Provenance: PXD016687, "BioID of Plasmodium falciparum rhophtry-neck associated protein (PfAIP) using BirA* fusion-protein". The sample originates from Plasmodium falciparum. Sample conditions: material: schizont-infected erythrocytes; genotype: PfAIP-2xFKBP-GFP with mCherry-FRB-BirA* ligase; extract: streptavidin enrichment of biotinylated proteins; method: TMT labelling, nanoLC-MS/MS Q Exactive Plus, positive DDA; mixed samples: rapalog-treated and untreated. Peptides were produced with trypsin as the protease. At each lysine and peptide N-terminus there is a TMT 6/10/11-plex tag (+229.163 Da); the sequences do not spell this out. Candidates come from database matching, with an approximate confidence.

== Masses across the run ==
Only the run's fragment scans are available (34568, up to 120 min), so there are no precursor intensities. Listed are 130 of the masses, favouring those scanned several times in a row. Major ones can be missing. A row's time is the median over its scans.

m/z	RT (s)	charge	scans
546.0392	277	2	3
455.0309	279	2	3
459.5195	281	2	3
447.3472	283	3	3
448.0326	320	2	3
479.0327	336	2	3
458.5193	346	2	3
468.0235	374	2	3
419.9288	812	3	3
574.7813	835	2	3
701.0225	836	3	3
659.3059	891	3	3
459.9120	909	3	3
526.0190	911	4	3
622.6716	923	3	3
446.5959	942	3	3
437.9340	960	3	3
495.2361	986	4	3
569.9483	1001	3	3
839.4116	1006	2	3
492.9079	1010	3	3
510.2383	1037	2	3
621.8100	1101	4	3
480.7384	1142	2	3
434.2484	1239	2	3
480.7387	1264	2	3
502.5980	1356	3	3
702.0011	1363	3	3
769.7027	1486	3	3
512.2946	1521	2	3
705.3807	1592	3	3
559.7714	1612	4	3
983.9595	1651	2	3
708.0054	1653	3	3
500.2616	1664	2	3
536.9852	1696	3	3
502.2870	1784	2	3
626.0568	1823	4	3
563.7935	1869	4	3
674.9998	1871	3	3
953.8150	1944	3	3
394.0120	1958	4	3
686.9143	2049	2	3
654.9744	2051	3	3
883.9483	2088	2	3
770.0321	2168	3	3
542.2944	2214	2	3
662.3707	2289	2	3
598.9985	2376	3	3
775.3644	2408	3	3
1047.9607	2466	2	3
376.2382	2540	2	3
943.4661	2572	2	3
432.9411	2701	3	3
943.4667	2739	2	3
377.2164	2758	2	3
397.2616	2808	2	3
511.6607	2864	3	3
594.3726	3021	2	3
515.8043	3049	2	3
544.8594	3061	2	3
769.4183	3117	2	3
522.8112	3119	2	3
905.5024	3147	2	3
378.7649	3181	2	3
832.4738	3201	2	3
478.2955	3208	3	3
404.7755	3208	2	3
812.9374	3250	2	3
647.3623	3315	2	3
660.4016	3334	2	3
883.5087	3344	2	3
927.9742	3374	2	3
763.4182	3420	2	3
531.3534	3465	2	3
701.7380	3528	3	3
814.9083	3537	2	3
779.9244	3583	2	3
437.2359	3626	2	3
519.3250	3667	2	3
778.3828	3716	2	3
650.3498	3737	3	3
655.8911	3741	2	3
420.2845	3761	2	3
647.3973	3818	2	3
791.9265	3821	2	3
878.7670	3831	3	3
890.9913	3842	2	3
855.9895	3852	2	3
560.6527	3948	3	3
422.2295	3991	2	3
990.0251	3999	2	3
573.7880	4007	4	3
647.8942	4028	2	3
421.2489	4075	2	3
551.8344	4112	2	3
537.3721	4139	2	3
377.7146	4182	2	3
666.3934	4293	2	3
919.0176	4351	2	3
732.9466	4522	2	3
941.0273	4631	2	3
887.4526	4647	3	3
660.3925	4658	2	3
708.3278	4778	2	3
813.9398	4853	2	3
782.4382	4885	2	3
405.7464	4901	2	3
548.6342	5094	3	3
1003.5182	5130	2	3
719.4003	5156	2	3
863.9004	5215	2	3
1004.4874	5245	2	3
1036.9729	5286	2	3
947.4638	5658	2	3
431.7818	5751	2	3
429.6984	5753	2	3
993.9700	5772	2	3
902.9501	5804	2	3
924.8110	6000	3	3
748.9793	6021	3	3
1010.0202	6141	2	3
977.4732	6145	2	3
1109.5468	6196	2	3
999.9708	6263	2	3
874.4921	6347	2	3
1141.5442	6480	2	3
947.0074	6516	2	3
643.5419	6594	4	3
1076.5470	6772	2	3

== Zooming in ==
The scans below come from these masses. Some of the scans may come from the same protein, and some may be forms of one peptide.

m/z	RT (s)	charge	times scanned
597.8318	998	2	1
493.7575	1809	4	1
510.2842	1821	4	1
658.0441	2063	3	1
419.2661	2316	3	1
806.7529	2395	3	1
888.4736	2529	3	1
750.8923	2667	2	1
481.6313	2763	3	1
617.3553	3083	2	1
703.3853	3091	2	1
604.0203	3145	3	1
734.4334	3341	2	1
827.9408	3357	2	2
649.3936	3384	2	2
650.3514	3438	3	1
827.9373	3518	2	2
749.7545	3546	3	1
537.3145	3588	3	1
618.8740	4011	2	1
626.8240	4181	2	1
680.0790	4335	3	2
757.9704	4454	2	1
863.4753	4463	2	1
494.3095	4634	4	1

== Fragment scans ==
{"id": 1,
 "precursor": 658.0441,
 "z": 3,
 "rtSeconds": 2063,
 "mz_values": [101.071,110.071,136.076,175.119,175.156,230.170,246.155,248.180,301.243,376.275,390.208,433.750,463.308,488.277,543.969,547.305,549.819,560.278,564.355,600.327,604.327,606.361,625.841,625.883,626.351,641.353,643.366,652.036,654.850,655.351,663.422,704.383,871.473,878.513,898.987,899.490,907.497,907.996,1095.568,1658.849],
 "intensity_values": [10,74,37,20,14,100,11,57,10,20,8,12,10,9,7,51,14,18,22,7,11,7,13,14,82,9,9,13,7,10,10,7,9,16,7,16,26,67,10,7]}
Candidate sequences:
1) GGNKYDNTVTSK picked at isotope +1 | near certain, 99%
Ion assignments: 136.076 Imm-Y; 230.170 whole tag; 376.275 y1; 463.308 y2; 547.305 b6++; 564.355 y3; 604.327 b7++; 652.036 precursor-NH3+++; 654.850 b8++; 655.351 b8++ iso1; 663.422 y4; 704.383 b9++; 878.513 y6

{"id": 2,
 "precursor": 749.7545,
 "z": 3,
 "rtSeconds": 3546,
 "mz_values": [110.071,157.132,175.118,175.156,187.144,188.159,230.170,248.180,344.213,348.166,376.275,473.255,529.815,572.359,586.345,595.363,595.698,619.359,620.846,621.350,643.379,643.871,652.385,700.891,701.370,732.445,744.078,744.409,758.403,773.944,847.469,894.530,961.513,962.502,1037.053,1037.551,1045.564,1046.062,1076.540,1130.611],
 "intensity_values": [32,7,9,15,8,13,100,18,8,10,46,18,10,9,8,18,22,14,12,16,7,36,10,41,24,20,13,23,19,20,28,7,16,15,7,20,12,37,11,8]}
Candidate sequences:
1) NEIDKLNN(deam)DINEK | likely, 65%
2) NEIDKLN(deam)NDINEK | long shot, 35%
Positional isomers that this scan does not fully resolve.
Ion assignments (best match): 230.170 whole tag; 344.213 b1; 376.275 y1; 473.255 b2; 529.815 b5++; 586.345 b3; 619.359 y3; 643.379 b7++; 700.891 b8++; 701.370 b4; 732.445 y4; 744.078 precursor-NH3+++; 744.409 precursor-NH3+++ iso1; 758.403 b9++; 773.944 y9++; 847.469 y5; 962.502 y6; 1076.540 y7

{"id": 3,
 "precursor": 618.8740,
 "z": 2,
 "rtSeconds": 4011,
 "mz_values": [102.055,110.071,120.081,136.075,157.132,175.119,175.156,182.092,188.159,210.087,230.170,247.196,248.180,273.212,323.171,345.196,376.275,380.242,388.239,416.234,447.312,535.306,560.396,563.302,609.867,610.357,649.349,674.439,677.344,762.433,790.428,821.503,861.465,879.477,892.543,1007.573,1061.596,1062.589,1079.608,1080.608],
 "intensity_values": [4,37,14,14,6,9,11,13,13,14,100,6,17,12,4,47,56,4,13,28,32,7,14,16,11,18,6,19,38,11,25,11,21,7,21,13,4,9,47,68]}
Candidate sequences:
1) DAFNLAK | near certain, 99%
Ion assignments: 120.081 Imm-F; 230.170 whole tag; 345.196 b1; 376.275 y1; 388.239 a2; 416.234 b2; 447.312 y2; 535.306 a3; 560.396 y3; 563.302 b3; 609.867 precursor-H2O++; 610.357 precursor-NH3++; 649.349 a4; 674.439 y4; 677.344 b4; 762.433 a5; 790.428 b5; 821.503 y5; 861.465 b6; 892.543 y6

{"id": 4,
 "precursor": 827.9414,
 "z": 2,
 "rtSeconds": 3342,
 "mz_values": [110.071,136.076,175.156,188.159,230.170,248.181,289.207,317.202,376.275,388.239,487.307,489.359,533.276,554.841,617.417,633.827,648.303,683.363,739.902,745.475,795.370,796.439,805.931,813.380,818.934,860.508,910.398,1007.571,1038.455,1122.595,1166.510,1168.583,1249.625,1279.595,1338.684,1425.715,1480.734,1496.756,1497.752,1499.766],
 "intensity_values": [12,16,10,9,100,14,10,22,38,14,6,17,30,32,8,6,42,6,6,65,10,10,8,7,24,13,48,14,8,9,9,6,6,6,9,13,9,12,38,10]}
Candidate sequences:
1) STDDFN(deam)GAQLK | near certain, 99%
Ion assignments: 230.170 whole tag; 289.207 a1; 317.202 b1; 376.275 y1; 489.359 y2; 533.276 b3; 617.417 y3; 648.303 b4; 745.475 y5; 795.370 b5; 818.934 precursor-H2O++; 860.508 y6; 910.398 b6; 1007.571 y7; 1038.455 b8; 1122.595 y8; 1166.510 b9; 1279.595 b10

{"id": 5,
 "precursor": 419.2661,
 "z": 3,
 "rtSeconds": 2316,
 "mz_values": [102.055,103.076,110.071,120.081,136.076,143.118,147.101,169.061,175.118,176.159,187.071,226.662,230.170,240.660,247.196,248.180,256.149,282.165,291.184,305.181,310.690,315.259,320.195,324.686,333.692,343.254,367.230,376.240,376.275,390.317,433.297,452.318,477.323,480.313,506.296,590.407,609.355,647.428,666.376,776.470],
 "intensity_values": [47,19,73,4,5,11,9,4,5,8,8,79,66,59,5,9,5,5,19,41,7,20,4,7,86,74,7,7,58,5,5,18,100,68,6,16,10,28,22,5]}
Candidate sequences:
1) LHEGLTK | likely, 75%
2) HLEGLTK | long shot, 15%
3) IHEGLTK | long shot, 10%
Ion assignments (best match): 102.055 Imm-E; 110.071 Imm-H; 169.061 int. EG-H2O; 187.071 int. EG; 230.170 whole tag; 240.660 b2++; 305.181 b3++; 315.259 a1; 324.686 b4-H2O++; 333.692 b4++; 343.254 b1; 376.275 y1; 452.318 a2; 477.323 y2; 480.313 b2; 590.407 y3; 609.355 b3; 647.428 y4; 666.376 b4; 776.470 y5

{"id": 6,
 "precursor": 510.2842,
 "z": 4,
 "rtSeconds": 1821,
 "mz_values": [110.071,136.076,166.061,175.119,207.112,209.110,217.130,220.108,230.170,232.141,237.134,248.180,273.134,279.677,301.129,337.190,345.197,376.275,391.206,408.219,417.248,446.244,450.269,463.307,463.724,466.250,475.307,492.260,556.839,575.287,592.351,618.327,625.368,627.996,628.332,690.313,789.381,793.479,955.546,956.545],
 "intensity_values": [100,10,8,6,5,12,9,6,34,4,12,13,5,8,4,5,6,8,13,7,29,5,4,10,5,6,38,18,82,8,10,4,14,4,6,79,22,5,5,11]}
Candidate sequences:
1) DTEDVHYKESK | near certain, 99%
Ion assignments: 110.071 Imm-H; 136.076 Imm-Y; 230.170 whole tag; 237.134 int. VH; 273.134 int. HY-CO; 301.129 int. HY; 345.197 b1; 376.275 y1; 417.248 y6+++; 446.244 b2; 450.269 y7+++; 463.307 y2; 463.724 b6++; 475.307 y4++; 556.839 y5++; 575.287 b3; 592.351 y3; 625.368 y6++; 690.313 b4; 789.381 b5

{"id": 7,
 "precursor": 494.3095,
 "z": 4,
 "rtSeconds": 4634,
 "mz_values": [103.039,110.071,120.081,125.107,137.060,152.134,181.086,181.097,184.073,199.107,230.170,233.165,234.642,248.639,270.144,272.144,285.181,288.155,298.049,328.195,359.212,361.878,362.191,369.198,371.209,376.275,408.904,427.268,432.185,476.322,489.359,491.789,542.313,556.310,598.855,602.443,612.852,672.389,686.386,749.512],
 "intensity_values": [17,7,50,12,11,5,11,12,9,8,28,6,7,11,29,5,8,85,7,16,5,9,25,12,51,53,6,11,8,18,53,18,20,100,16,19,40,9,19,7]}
Candidate sequences:
1) EHKEEIFLLK picked at isotope +1 | near certain, 99%
Ion assignments: 110.071 Imm-H; 120.081 Imm-F; 230.170 whole tag; 248.639 b2++; 285.181 b3+++; 328.195 b4+++; 359.212 b1; 371.209 b5+++; 376.275 y1; 408.904 b6+++; 427.268 b3++; 489.359 y2; 491.789 b4++; 556.310 b5++; 602.443 y3; 612.852 b6++; 686.386 b7++; 749.512 y4

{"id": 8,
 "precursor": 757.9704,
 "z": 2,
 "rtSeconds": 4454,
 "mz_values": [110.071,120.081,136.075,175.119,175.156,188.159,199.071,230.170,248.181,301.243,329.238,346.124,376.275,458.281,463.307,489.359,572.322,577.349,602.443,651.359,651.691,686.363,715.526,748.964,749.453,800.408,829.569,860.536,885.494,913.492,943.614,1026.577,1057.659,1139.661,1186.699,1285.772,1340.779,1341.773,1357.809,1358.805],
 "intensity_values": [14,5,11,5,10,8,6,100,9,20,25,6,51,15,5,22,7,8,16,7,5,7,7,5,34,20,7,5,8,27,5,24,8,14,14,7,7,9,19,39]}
Candidate sequences:
1) VENNNLLLK | near certain, 99%
Ion assignments: 230.170 whole tag; 301.243 a1; 329.238 b1; 376.275 y1; 458.281 b2; 489.359 y2; 572.322 b3; 602.443 y3; 686.363 b4; 715.526 y4; 748.964 precursor-H2O++; 749.453 precursor-NH3++; 800.408 b5; 829.569 y5; 885.494 a6; 913.492 b6; 943.614 y6; 1026.577 b7; 1057.659 y7; 1139.661 b8; 1186.699 y8

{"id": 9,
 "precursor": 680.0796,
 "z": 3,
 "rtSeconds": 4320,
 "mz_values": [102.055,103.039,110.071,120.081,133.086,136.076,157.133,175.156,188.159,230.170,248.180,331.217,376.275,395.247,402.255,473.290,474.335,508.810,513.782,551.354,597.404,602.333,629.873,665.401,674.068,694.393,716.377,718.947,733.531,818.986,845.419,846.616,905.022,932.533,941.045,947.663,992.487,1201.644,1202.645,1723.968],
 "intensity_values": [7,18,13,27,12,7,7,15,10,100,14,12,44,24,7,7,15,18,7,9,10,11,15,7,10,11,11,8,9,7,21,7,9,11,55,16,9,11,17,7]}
Candidate sequences:
1) TAAENEFVTLKK | near certain, 99%
Ion assignments: 102.055 Imm-E; 120.081 Imm-F; 230.170 whole tag; 331.217 b1; 376.275 y1; 402.255 b2; 473.290 b3; 474.335 y4++; 597.404 y6++; 602.333 b4; 674.068 precursor-H2O+++; 716.377 b5; 718.947 y8++; 733.531 y2; 818.986 y10++; 845.419 b6; 846.616 y3; 947.663 y4; 992.487 b7

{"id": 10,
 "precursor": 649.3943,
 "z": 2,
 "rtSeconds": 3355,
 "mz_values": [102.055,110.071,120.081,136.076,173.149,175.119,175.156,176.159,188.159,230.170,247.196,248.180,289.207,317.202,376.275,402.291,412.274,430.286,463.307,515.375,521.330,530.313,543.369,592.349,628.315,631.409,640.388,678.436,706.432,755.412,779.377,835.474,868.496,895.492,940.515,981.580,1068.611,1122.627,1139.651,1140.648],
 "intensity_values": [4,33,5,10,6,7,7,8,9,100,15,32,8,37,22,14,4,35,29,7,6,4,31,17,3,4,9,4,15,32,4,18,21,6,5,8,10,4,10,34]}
Candidate sequences:
1) SIIYESK | near certain, 99%
Ion assignments: 102.055 Imm-E; 136.076 Imm-Y; 230.170 whole tag; 289.207 a1; 317.202 b1; 376.275 y1; 402.291 a2; 412.274 b2-H2O; 430.286 b2; 463.307 y2; 515.375 a3; 543.369 b3; 592.349 y3; 640.388 precursor-H2O++; 678.436 a4; 706.432 b4; 755.412 y4; 835.474 b5; 868.496 y5; 981.580 y6

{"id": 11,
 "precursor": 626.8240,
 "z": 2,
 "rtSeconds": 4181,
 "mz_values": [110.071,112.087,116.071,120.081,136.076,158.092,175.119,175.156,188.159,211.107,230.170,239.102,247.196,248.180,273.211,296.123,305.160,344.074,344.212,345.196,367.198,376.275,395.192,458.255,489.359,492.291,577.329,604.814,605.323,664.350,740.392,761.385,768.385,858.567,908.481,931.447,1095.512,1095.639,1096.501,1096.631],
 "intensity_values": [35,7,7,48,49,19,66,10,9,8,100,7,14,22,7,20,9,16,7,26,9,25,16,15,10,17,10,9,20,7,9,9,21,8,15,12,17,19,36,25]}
Candidate sequences:
1) NNFYYFR | near certain, 99%
Ion assignments: 112.087 Imm-R-NH3; 120.081 Imm-F; 136.076 Imm-Y; 158.092 y1-NH3; 175.119 y1; 230.170 whole tag; 305.160 y2-NH3; 344.212 b1; 458.255 b2; 577.329 a3; 605.323 b3; 740.392 a4; 768.385 b4; 931.447 b5

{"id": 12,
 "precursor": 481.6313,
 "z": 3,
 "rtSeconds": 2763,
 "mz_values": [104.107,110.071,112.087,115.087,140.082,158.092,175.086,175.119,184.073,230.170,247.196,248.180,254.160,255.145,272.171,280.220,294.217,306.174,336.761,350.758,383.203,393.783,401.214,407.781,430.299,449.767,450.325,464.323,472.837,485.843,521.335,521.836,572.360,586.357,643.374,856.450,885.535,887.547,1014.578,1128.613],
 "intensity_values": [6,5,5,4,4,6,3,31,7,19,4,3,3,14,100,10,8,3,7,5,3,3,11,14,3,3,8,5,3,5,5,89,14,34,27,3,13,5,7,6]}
Candidate sequences:
1) KINLDEPR | near certain, 99%
Ion assignments: 112.087 Imm-R-NH3; 158.092 y1-NH3; 175.119 y1; 230.170 whole tag; 254.160 y2-H2O; 255.145 y2-NH3; 272.171 y2; 294.217 b1++; 350.758 b2++; 383.203 y3-H2O; 401.214 y3; 407.781 b3++; 464.323 b4++; 521.836 b5++; 586.357 b6++; 856.450 y7

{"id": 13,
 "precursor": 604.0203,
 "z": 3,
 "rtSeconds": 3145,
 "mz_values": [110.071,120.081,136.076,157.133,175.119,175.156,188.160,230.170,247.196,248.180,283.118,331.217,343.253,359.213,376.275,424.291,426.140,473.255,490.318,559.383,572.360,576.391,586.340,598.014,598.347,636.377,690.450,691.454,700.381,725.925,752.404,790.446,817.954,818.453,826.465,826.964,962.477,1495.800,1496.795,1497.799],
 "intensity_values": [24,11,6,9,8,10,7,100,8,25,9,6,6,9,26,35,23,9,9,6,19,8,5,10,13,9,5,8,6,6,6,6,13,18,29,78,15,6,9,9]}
Candidate sequences:
1) ENLNFDKNK picked at isotope +1 | near certain, 99%
Ion assignments: 120.081 Imm-F; 230.170 whole tag; 331.217 a1; 359.213 b1; 376.275 y1; 424.291 y3++; 473.255 b2; 490.318 y2; 586.340 b3; 598.014 precursor-NH3+++; 598.347 precursor-NH3+++ iso1; 700.381 b4; 725.925 y8++; 962.477 b6

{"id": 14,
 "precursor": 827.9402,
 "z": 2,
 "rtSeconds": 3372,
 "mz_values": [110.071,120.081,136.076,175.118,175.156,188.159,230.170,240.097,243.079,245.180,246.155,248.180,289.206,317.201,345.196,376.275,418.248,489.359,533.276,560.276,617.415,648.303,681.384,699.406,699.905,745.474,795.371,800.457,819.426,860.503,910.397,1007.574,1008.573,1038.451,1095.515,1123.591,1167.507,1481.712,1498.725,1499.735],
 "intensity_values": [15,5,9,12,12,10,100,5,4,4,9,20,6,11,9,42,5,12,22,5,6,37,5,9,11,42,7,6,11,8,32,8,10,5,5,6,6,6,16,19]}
The same precursor as scan 4. The peaks in common include scan 4's b6, b8, y1, y2, y3, y5, y6 and y7.
Candidate sequences:
1) STDDFN(deam)GAQLK | near certain, 99%
Ion assignments: 120.081 Imm-F; 230.170 whole tag; 289.206 a1; 317.201 b1; 376.275 y1; 418.248 b2; 489.359 y2; 533.276 b3; 617.415 y3; 648.303 b4; 745.474 y5; 795.371 b5; 819.426 precursor-NH3++; 860.503 y6; 910.397 b6; 1007.574 y7; 1008.573 y7 iso1; 1038.451 b8

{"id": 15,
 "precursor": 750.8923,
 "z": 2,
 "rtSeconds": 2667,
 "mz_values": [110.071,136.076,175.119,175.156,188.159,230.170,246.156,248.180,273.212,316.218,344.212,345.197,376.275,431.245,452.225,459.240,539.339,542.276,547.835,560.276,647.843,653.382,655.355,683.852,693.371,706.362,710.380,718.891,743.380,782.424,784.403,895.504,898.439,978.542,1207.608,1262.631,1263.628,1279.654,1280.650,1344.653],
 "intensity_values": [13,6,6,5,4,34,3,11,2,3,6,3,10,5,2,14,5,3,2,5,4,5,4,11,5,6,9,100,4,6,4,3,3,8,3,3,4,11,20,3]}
Candidate sequences:
1) NDM(ox)LENYK | near certain, 98%
Ion assignments: 136.076 Imm-Y; 230.170 whole tag; 316.218 a1; 344.212 b1; 376.275 y1; 431.245 a2; 459.240 b2; 539.339 y2; 542.276 b3-CH4SO; 653.382 y3; 718.891 precursor-CH4SO++; 782.424 y4; 784.403 b5-CH4SO; 895.504 y5; 978.542 y6-CH4SO

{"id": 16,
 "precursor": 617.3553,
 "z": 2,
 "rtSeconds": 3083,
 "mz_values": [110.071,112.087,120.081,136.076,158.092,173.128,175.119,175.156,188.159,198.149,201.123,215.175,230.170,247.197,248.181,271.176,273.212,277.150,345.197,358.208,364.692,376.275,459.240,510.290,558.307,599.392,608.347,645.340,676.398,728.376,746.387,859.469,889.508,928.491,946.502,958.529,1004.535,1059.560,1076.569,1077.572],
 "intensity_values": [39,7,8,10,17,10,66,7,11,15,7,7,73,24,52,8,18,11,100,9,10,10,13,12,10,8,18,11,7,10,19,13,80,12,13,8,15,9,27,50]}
Candidate sequences:
1) N(deam)NVSTLSLR | near certain, 99%
Ion assignments: 112.087 Imm-R-NH3; 158.092 y1-NH3; 173.128 int. LS-CO; 175.119 y1; 201.123 int. LS; 230.170 whole tag; 271.176 y2-NH3; 345.197 b1; 358.208 y3-NH3; 459.240 b2; 558.307 b3; 608.347 precursor-H2O++; 645.340 b4; 676.398 y6; 728.376 b5-H2O; 746.387 b5; 859.469 b6; 889.508 y8; 928.491 b7-H2O; 946.502 b7

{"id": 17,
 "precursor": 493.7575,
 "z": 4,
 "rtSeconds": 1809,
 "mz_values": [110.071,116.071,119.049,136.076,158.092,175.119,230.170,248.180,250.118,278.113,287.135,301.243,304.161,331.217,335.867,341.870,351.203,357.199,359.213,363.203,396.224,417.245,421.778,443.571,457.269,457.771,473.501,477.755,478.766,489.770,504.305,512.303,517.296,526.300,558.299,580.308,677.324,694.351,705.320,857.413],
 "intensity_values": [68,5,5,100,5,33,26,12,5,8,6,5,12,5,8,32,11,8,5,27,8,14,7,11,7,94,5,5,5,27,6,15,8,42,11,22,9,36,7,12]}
Candidate sequences:
1) EM(ox)KDHYNYIER | near certain, 99%
Ion assignments: 110.071 Imm-H; 136.076 Imm-Y; 158.092 y1-NH3; 175.119 y1; 230.170 whole tag; 250.118 int. YN-CO; 278.113 int. YN; 287.135 y2-NH3; 304.161 y2; 331.217 a1; 359.213 b1; 417.245 y3; 477.755 precursor-CH4SO++++; 489.770 b4++; 558.299 b5++; 580.308 y4; 677.324 y5-NH3; 694.351 y5; 857.413 y6

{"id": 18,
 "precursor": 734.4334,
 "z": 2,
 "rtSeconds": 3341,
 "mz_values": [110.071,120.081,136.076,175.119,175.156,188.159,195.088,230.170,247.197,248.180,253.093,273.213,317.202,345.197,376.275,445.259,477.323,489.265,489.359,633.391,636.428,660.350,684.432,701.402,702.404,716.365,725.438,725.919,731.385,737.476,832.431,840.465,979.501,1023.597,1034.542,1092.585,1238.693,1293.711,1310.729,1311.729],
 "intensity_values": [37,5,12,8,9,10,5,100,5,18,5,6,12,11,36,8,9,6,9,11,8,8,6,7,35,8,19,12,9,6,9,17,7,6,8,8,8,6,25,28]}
Candidate sequences:
1) SQTNATFLK | near certain, 99%
Ion assignments: 120.081 Imm-F; 230.170 whole tag; 317.202 b1; 376.275 y1; 445.259 b2; 489.359 y2; 636.428 y3; 660.350 b4; 725.919 precursor-NH3++; 731.385 b5; 737.476 y4; 832.431 b6; 979.501 b7; 1023.597 y7; 1092.585 b8

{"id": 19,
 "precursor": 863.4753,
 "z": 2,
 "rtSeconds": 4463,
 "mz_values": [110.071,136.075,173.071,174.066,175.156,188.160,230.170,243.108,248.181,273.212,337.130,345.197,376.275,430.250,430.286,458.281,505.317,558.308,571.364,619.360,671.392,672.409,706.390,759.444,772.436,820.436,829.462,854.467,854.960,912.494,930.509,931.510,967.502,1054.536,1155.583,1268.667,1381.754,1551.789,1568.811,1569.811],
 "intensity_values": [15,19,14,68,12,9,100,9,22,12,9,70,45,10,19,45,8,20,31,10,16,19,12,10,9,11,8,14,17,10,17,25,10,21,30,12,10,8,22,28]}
Candidate sequences:
1) DIITSFNSNEK | near certain, 99%
Ion assignments: 230.170 whole tag; 345.197 b1; 376.275 y1; 430.286 a2; 458.281 b2; 505.317 y2; 571.364 b3; 619.360 y3; 672.409 b4; 706.390 y4; 759.444 b5; 820.436 y5; 854.467 precursor-H2O++; 854.960 precursor-NH3++; 967.502 y6; 1054.536 y7; 1155.583 y8; 1268.667 y9; 1381.754 y10

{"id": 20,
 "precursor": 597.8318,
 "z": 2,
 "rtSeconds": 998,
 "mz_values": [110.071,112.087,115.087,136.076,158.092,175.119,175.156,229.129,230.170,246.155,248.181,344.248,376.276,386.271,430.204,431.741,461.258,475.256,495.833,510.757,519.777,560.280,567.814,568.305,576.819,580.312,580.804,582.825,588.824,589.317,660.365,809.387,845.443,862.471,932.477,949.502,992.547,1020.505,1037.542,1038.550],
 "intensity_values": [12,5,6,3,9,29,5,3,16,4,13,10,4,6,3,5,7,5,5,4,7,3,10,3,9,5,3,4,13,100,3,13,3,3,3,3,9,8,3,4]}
Candidate sequences:
1) RGFSANSAR | very likely, 95%
Ion assignments: 112.087 Imm-R-NH3; 158.092 y1-NH3; 175.119 y1; 229.129 y2-NH3; 230.170 whole tag; 246.155 y2; 386.271 b1; 430.204 y4-NH3; 431.741 b6++; 475.256 b7++; 588.824 precursor-H2O++; 589.317 precursor-NH3++; 660.365 b4-NH3; 809.387 y8; 845.443 b6-NH3; 862.471 b6; 932.477 b7-NH3; 949.502 b7

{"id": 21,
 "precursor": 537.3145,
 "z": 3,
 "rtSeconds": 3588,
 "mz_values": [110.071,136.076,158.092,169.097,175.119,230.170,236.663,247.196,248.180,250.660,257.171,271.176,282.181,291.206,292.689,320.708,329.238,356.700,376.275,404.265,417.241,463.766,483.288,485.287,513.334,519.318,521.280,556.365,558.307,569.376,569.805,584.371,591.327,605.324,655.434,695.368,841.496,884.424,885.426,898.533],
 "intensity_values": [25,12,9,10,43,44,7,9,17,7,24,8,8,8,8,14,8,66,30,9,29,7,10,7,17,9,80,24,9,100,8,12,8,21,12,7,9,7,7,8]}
Candidate sequences:
1) NRPDTLDPALLR | near certain, 99%
Ion assignments: 158.092 y1-NH3; 169.097 int. PA; 175.119 y1; 230.170 whole tag; 236.663 y4++; 250.660 b2++; 271.176 y2-NH3; 282.181 int. PAL; 356.700 b4++; 463.766 b6++; 483.288 b2-NH3; 521.280 b7++; 569.376 y5; 569.805 b8++; 605.324 b9++; 695.368 b4-NH3; 898.533 y8

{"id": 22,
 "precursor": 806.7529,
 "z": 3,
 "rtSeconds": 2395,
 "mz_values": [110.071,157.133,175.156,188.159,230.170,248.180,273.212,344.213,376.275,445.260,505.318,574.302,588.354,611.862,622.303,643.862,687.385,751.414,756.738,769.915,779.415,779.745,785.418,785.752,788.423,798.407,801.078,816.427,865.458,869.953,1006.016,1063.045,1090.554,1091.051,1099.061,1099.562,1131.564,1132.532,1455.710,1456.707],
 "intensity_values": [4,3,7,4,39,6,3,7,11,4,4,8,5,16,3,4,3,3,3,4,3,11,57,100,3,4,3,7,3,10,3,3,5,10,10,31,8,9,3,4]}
Candidate sequences:
1) NTELESNDKNYM(ox)EK | very likely, 90%
Ion assignments: 230.170 whole tag; 344.213 b1; 376.275 y1; 445.260 b2; 505.318 y2; 574.302 b3; 588.354 y3-CH4SO; 611.862 y6-CH4SO++; 643.862 y6++; 687.385 b4; 751.414 y4-CH4SO; 785.418 precursor-CH4SO+++; 785.752 precursor-CH4SO+++ iso1; 801.078 precursor-NH3+++; 816.427 b5; 865.458 y5-CH4SO; 1132.532 b8

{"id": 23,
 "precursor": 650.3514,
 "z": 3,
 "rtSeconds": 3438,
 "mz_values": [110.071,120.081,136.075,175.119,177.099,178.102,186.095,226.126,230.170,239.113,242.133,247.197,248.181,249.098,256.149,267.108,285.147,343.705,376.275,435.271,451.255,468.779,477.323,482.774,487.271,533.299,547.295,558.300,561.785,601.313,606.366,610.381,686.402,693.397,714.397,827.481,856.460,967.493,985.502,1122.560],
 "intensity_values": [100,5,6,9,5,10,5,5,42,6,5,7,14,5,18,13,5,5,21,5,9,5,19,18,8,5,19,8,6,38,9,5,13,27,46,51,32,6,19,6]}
Candidate sequences:
1) EQNILHEYSETK | near certain, 99%
Ion assignments: 110.071 Imm-H; 136.075 Imm-Y; 230.170 whole tag; 239.113 int. HE-CO; 249.098 int. HE-H2O; 267.108 int. HE; 376.275 y1; 477.323 y2; 482.774 b6++; 487.271 b2; 547.295 b7++; 561.785 y7++; 601.313 b3; 606.366 y3; 686.402 a4; 693.397 y4; 714.397 b4; 827.481 b5; 856.460 y5; 967.493 y6-H2O; 985.502 y6; 1122.560 y7

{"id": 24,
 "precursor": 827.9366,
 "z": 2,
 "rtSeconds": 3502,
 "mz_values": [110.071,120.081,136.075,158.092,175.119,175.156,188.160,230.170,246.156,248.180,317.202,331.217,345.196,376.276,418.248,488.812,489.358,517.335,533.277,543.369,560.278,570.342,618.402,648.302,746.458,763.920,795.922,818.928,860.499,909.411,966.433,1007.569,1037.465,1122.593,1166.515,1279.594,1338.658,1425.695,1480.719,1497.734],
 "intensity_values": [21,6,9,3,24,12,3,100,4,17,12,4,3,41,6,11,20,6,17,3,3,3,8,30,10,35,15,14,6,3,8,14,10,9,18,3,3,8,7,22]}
The same precursor as scan 14, but 2 min later. A modification may sit on another residue here, which would move the fragments between the two sites. Recurring here: scan 14's b1, b2, b3, b4, y1, y2, y6 and y7.
Candidate sequences:
1) STDDFNGAQ(deam)LK | near certain, 99%
Ion assignments: 120.081 Imm-F; 230.170 whole tag; 317.202 b1; 376.276 y1; 418.248 b2; 489.358 y2; 533.277 b3; 618.402 y3; 648.302 b4; 746.458 y5; 818.928 precursor-H2O++; 860.499 y6; 909.411 b6; 966.433 b7; 1007.569 y7; 1037.465 b8; 1122.593 y8; 1166.515 b9; 1279.594 b10; 1338.658 y10

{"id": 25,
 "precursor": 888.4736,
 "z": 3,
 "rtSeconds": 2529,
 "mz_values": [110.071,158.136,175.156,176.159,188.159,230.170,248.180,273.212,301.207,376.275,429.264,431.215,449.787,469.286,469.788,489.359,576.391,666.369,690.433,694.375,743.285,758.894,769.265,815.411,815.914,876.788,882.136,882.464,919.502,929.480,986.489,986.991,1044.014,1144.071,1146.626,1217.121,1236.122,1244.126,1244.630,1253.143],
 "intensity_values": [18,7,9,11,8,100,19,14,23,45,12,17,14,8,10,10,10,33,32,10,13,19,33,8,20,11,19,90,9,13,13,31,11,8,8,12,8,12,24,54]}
Candidate sequences:
1) AQNENN(deam)EKENLNDNSIK picked at isotope +1 | long shot, 30%
2) AQNENNEKENLNDNSIK picked at isotope +2 | long shot, 25%
3) AQNEN(deam)NEKENLNDNSIK picked at isotope +1 | long shot, 20%
4) AQN(deam)ENNEKENLNDNSIK picked at isotope +1 | long shot, 15%
Deamidation and a 13C precursor both add about 1 Da.
Ion assignments (best match): 230.170 whole tag; 273.212 a1; 301.207 b1; 376.275 y1; 429.264 b2; 489.359 y2; 576.391 y3; 690.433 y4; 694.375 b8++; 758.894 b9++; 815.914 b10++; 882.136 precursor-H2O+++; 882.464 precursor-NH3+++; 919.502 y6; 929.480 b12++; 986.991 b13++; 1044.014 b14++; 1144.071 b16++; 1146.626 y8

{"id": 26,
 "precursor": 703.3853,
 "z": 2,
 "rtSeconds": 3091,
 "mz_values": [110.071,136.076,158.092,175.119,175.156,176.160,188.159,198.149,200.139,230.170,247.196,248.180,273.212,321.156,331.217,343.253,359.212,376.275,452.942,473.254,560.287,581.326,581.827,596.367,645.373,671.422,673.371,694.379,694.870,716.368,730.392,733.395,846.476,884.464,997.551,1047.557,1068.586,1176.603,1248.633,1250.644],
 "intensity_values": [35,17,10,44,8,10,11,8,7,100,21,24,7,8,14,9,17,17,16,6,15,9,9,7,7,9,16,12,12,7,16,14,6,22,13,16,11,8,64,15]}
Candidate sequences:
1) ENSIGPGIAYR | near certain, 99%
Ion assignments: 136.076 Imm-Y; 158.092 y1-NH3; 175.119 y1; 230.170 whole tag; 321.156 y2-NH3; 331.217 a1; 359.212 b1; 473.254 b2; 560.287 b3; 645.373 a4; 673.371 b4; 694.379 precursor-H2O++; 694.870 precursor-NH3++; 716.368 y7-NH3; 730.392 b5; 733.395 y7; 846.476 y8; 884.464 b7; 997.551 b8; 1047.557 y10; 1068.586 b9

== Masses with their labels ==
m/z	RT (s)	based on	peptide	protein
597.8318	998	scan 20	RGFSANSAR	KRT6A of Homo sapiens (or a close relative), a contaminant
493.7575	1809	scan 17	EM(ox)KDHYNYIER	PFC0760c
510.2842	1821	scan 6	DTEDVHYKESK	PFC0760c
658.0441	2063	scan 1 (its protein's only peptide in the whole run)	GGNKYDNTVTSK picked at isotope +1	Pre-mRNA-splicing regulator, putative (Q8I5B2) (rests on one peptide)
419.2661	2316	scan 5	LHEGLTK (I or L uncertain)	Serine/threonine protein phosphatase UIS2, putative (Q8IKJ1)
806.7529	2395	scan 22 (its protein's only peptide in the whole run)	NTELESNDKNYM(ox)EK	ATP-dependent RNA helicase DDX42, putative (O97290) (rests on one peptide)
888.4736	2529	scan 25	AQNENN(deam)EKENLNDNSIK picked at isotope +1 (uncertain)	Serine/threonine protein phosphatase UIS2, putative (Q8IKJ1)
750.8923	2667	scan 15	NDM(ox)LENYK	PFC0760c
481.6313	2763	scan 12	KINLDEPR	Serine/threonine protein phosphatase UIS2, putative (Q8IKJ1)
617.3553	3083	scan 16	N(deam)NVSTLSLR	PFC0760c
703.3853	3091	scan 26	ENSIGPGIAYR	Serine/threonine protein phosphatase UIS2, putative (Q8IKJ1)
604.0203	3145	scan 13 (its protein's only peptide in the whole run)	ENLNFDKNK picked at isotope +1	ATP-dependent RNA helicase DDX42, putative (O97290) (rests on one peptide)
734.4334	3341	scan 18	SQTNATFLK	26S protease regulatory subunit 6A, putative (Q8II60)
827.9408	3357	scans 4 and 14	STDDFN(deam)GAQLK	26S protease regulatory subunit 6A, putative (Q8II60)
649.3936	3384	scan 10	SIIYESK	Nucleoside transporter 2 (Q8IB78)
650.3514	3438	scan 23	EQNILHEYSETK	WD repeat-containing protein, putative (Q8ILZ2)
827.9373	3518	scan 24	STDDFNGAQ(deam)LK	26S protease regulatory subunit 6A, putative (Q8II60)
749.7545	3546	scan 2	NEIDKLNN(deam)DINEK (site uncertain)	PFC0760c
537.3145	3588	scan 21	NRPDTLDPALLR	26S protease regulatory subunit 6A, putative (Q8II60)
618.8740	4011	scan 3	DAFNLAK	26S protease regulatory subunit 6A, putative (Q8II60)
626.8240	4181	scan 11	NNFYYFR	WD repeat-containing protein, putative (Q8ILZ2)
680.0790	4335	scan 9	TAAENEFVTLKK	KRT6A of Homo sapiens (or a close relative), a contaminant
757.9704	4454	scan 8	VENNNLLLK	PFC0760c
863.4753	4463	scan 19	DIITSFNSNEK	WD repeat-containing protein, putative (Q8ILZ2)
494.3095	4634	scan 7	EHKEEIFLLK picked at isotope +1	PFC0760c

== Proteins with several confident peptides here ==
- Scans 2, 6, 7, 8, 15, 16 and 17: 7 peptides of Protein PFC0760c (PFC0760c, O77384). These scans cover residues 101-111, 582-592, 1395-1403, 1430-1438, 1692-1704, 1784-1793 and 2193-2200 of its 3394 residues.
- Scans 3, 4, 14, 18, 21 and 24: 4 peptides of 26S protease regulatory subunit 6A, putative (PF3D7_1130400, Q8II60). These scans cover residues 242-250, 270-276, 333-344 and 387-397 of its 439 residues.
- Scans 5, 12, 25 and 26: 4 peptides of Serine/threonine protein phosphatase UIS2, putative (PF3D7_1464600, Q8IKJ1). These scans cover residues 229-236, 377-387, 420-426 and 672-688 of its 1442 residues.
- Scans 9 and 20: 2 peptides of Keratin, type II cytoskeletal 6A (KRT6A, P02538, Homo sapiens), a common contaminant. These scans cover residues 16-24 and 261-272 of its 564 residues.
- Scans 11, 19 and 23: 3 peptides of WD repeat-containing protein, putative (PF3D7_1410300, Q8ILZ2). These scans cover residues 909-915, 979-990 and 2764-2774 of its 4405 residues.
- Scans 13 and 22: 2 peptides of ATP-dependent RNA helicase DDX42, putative (PF3D7_0321600, O97290). These scans cover residues 139-152 and 334-342 of its 735 residues.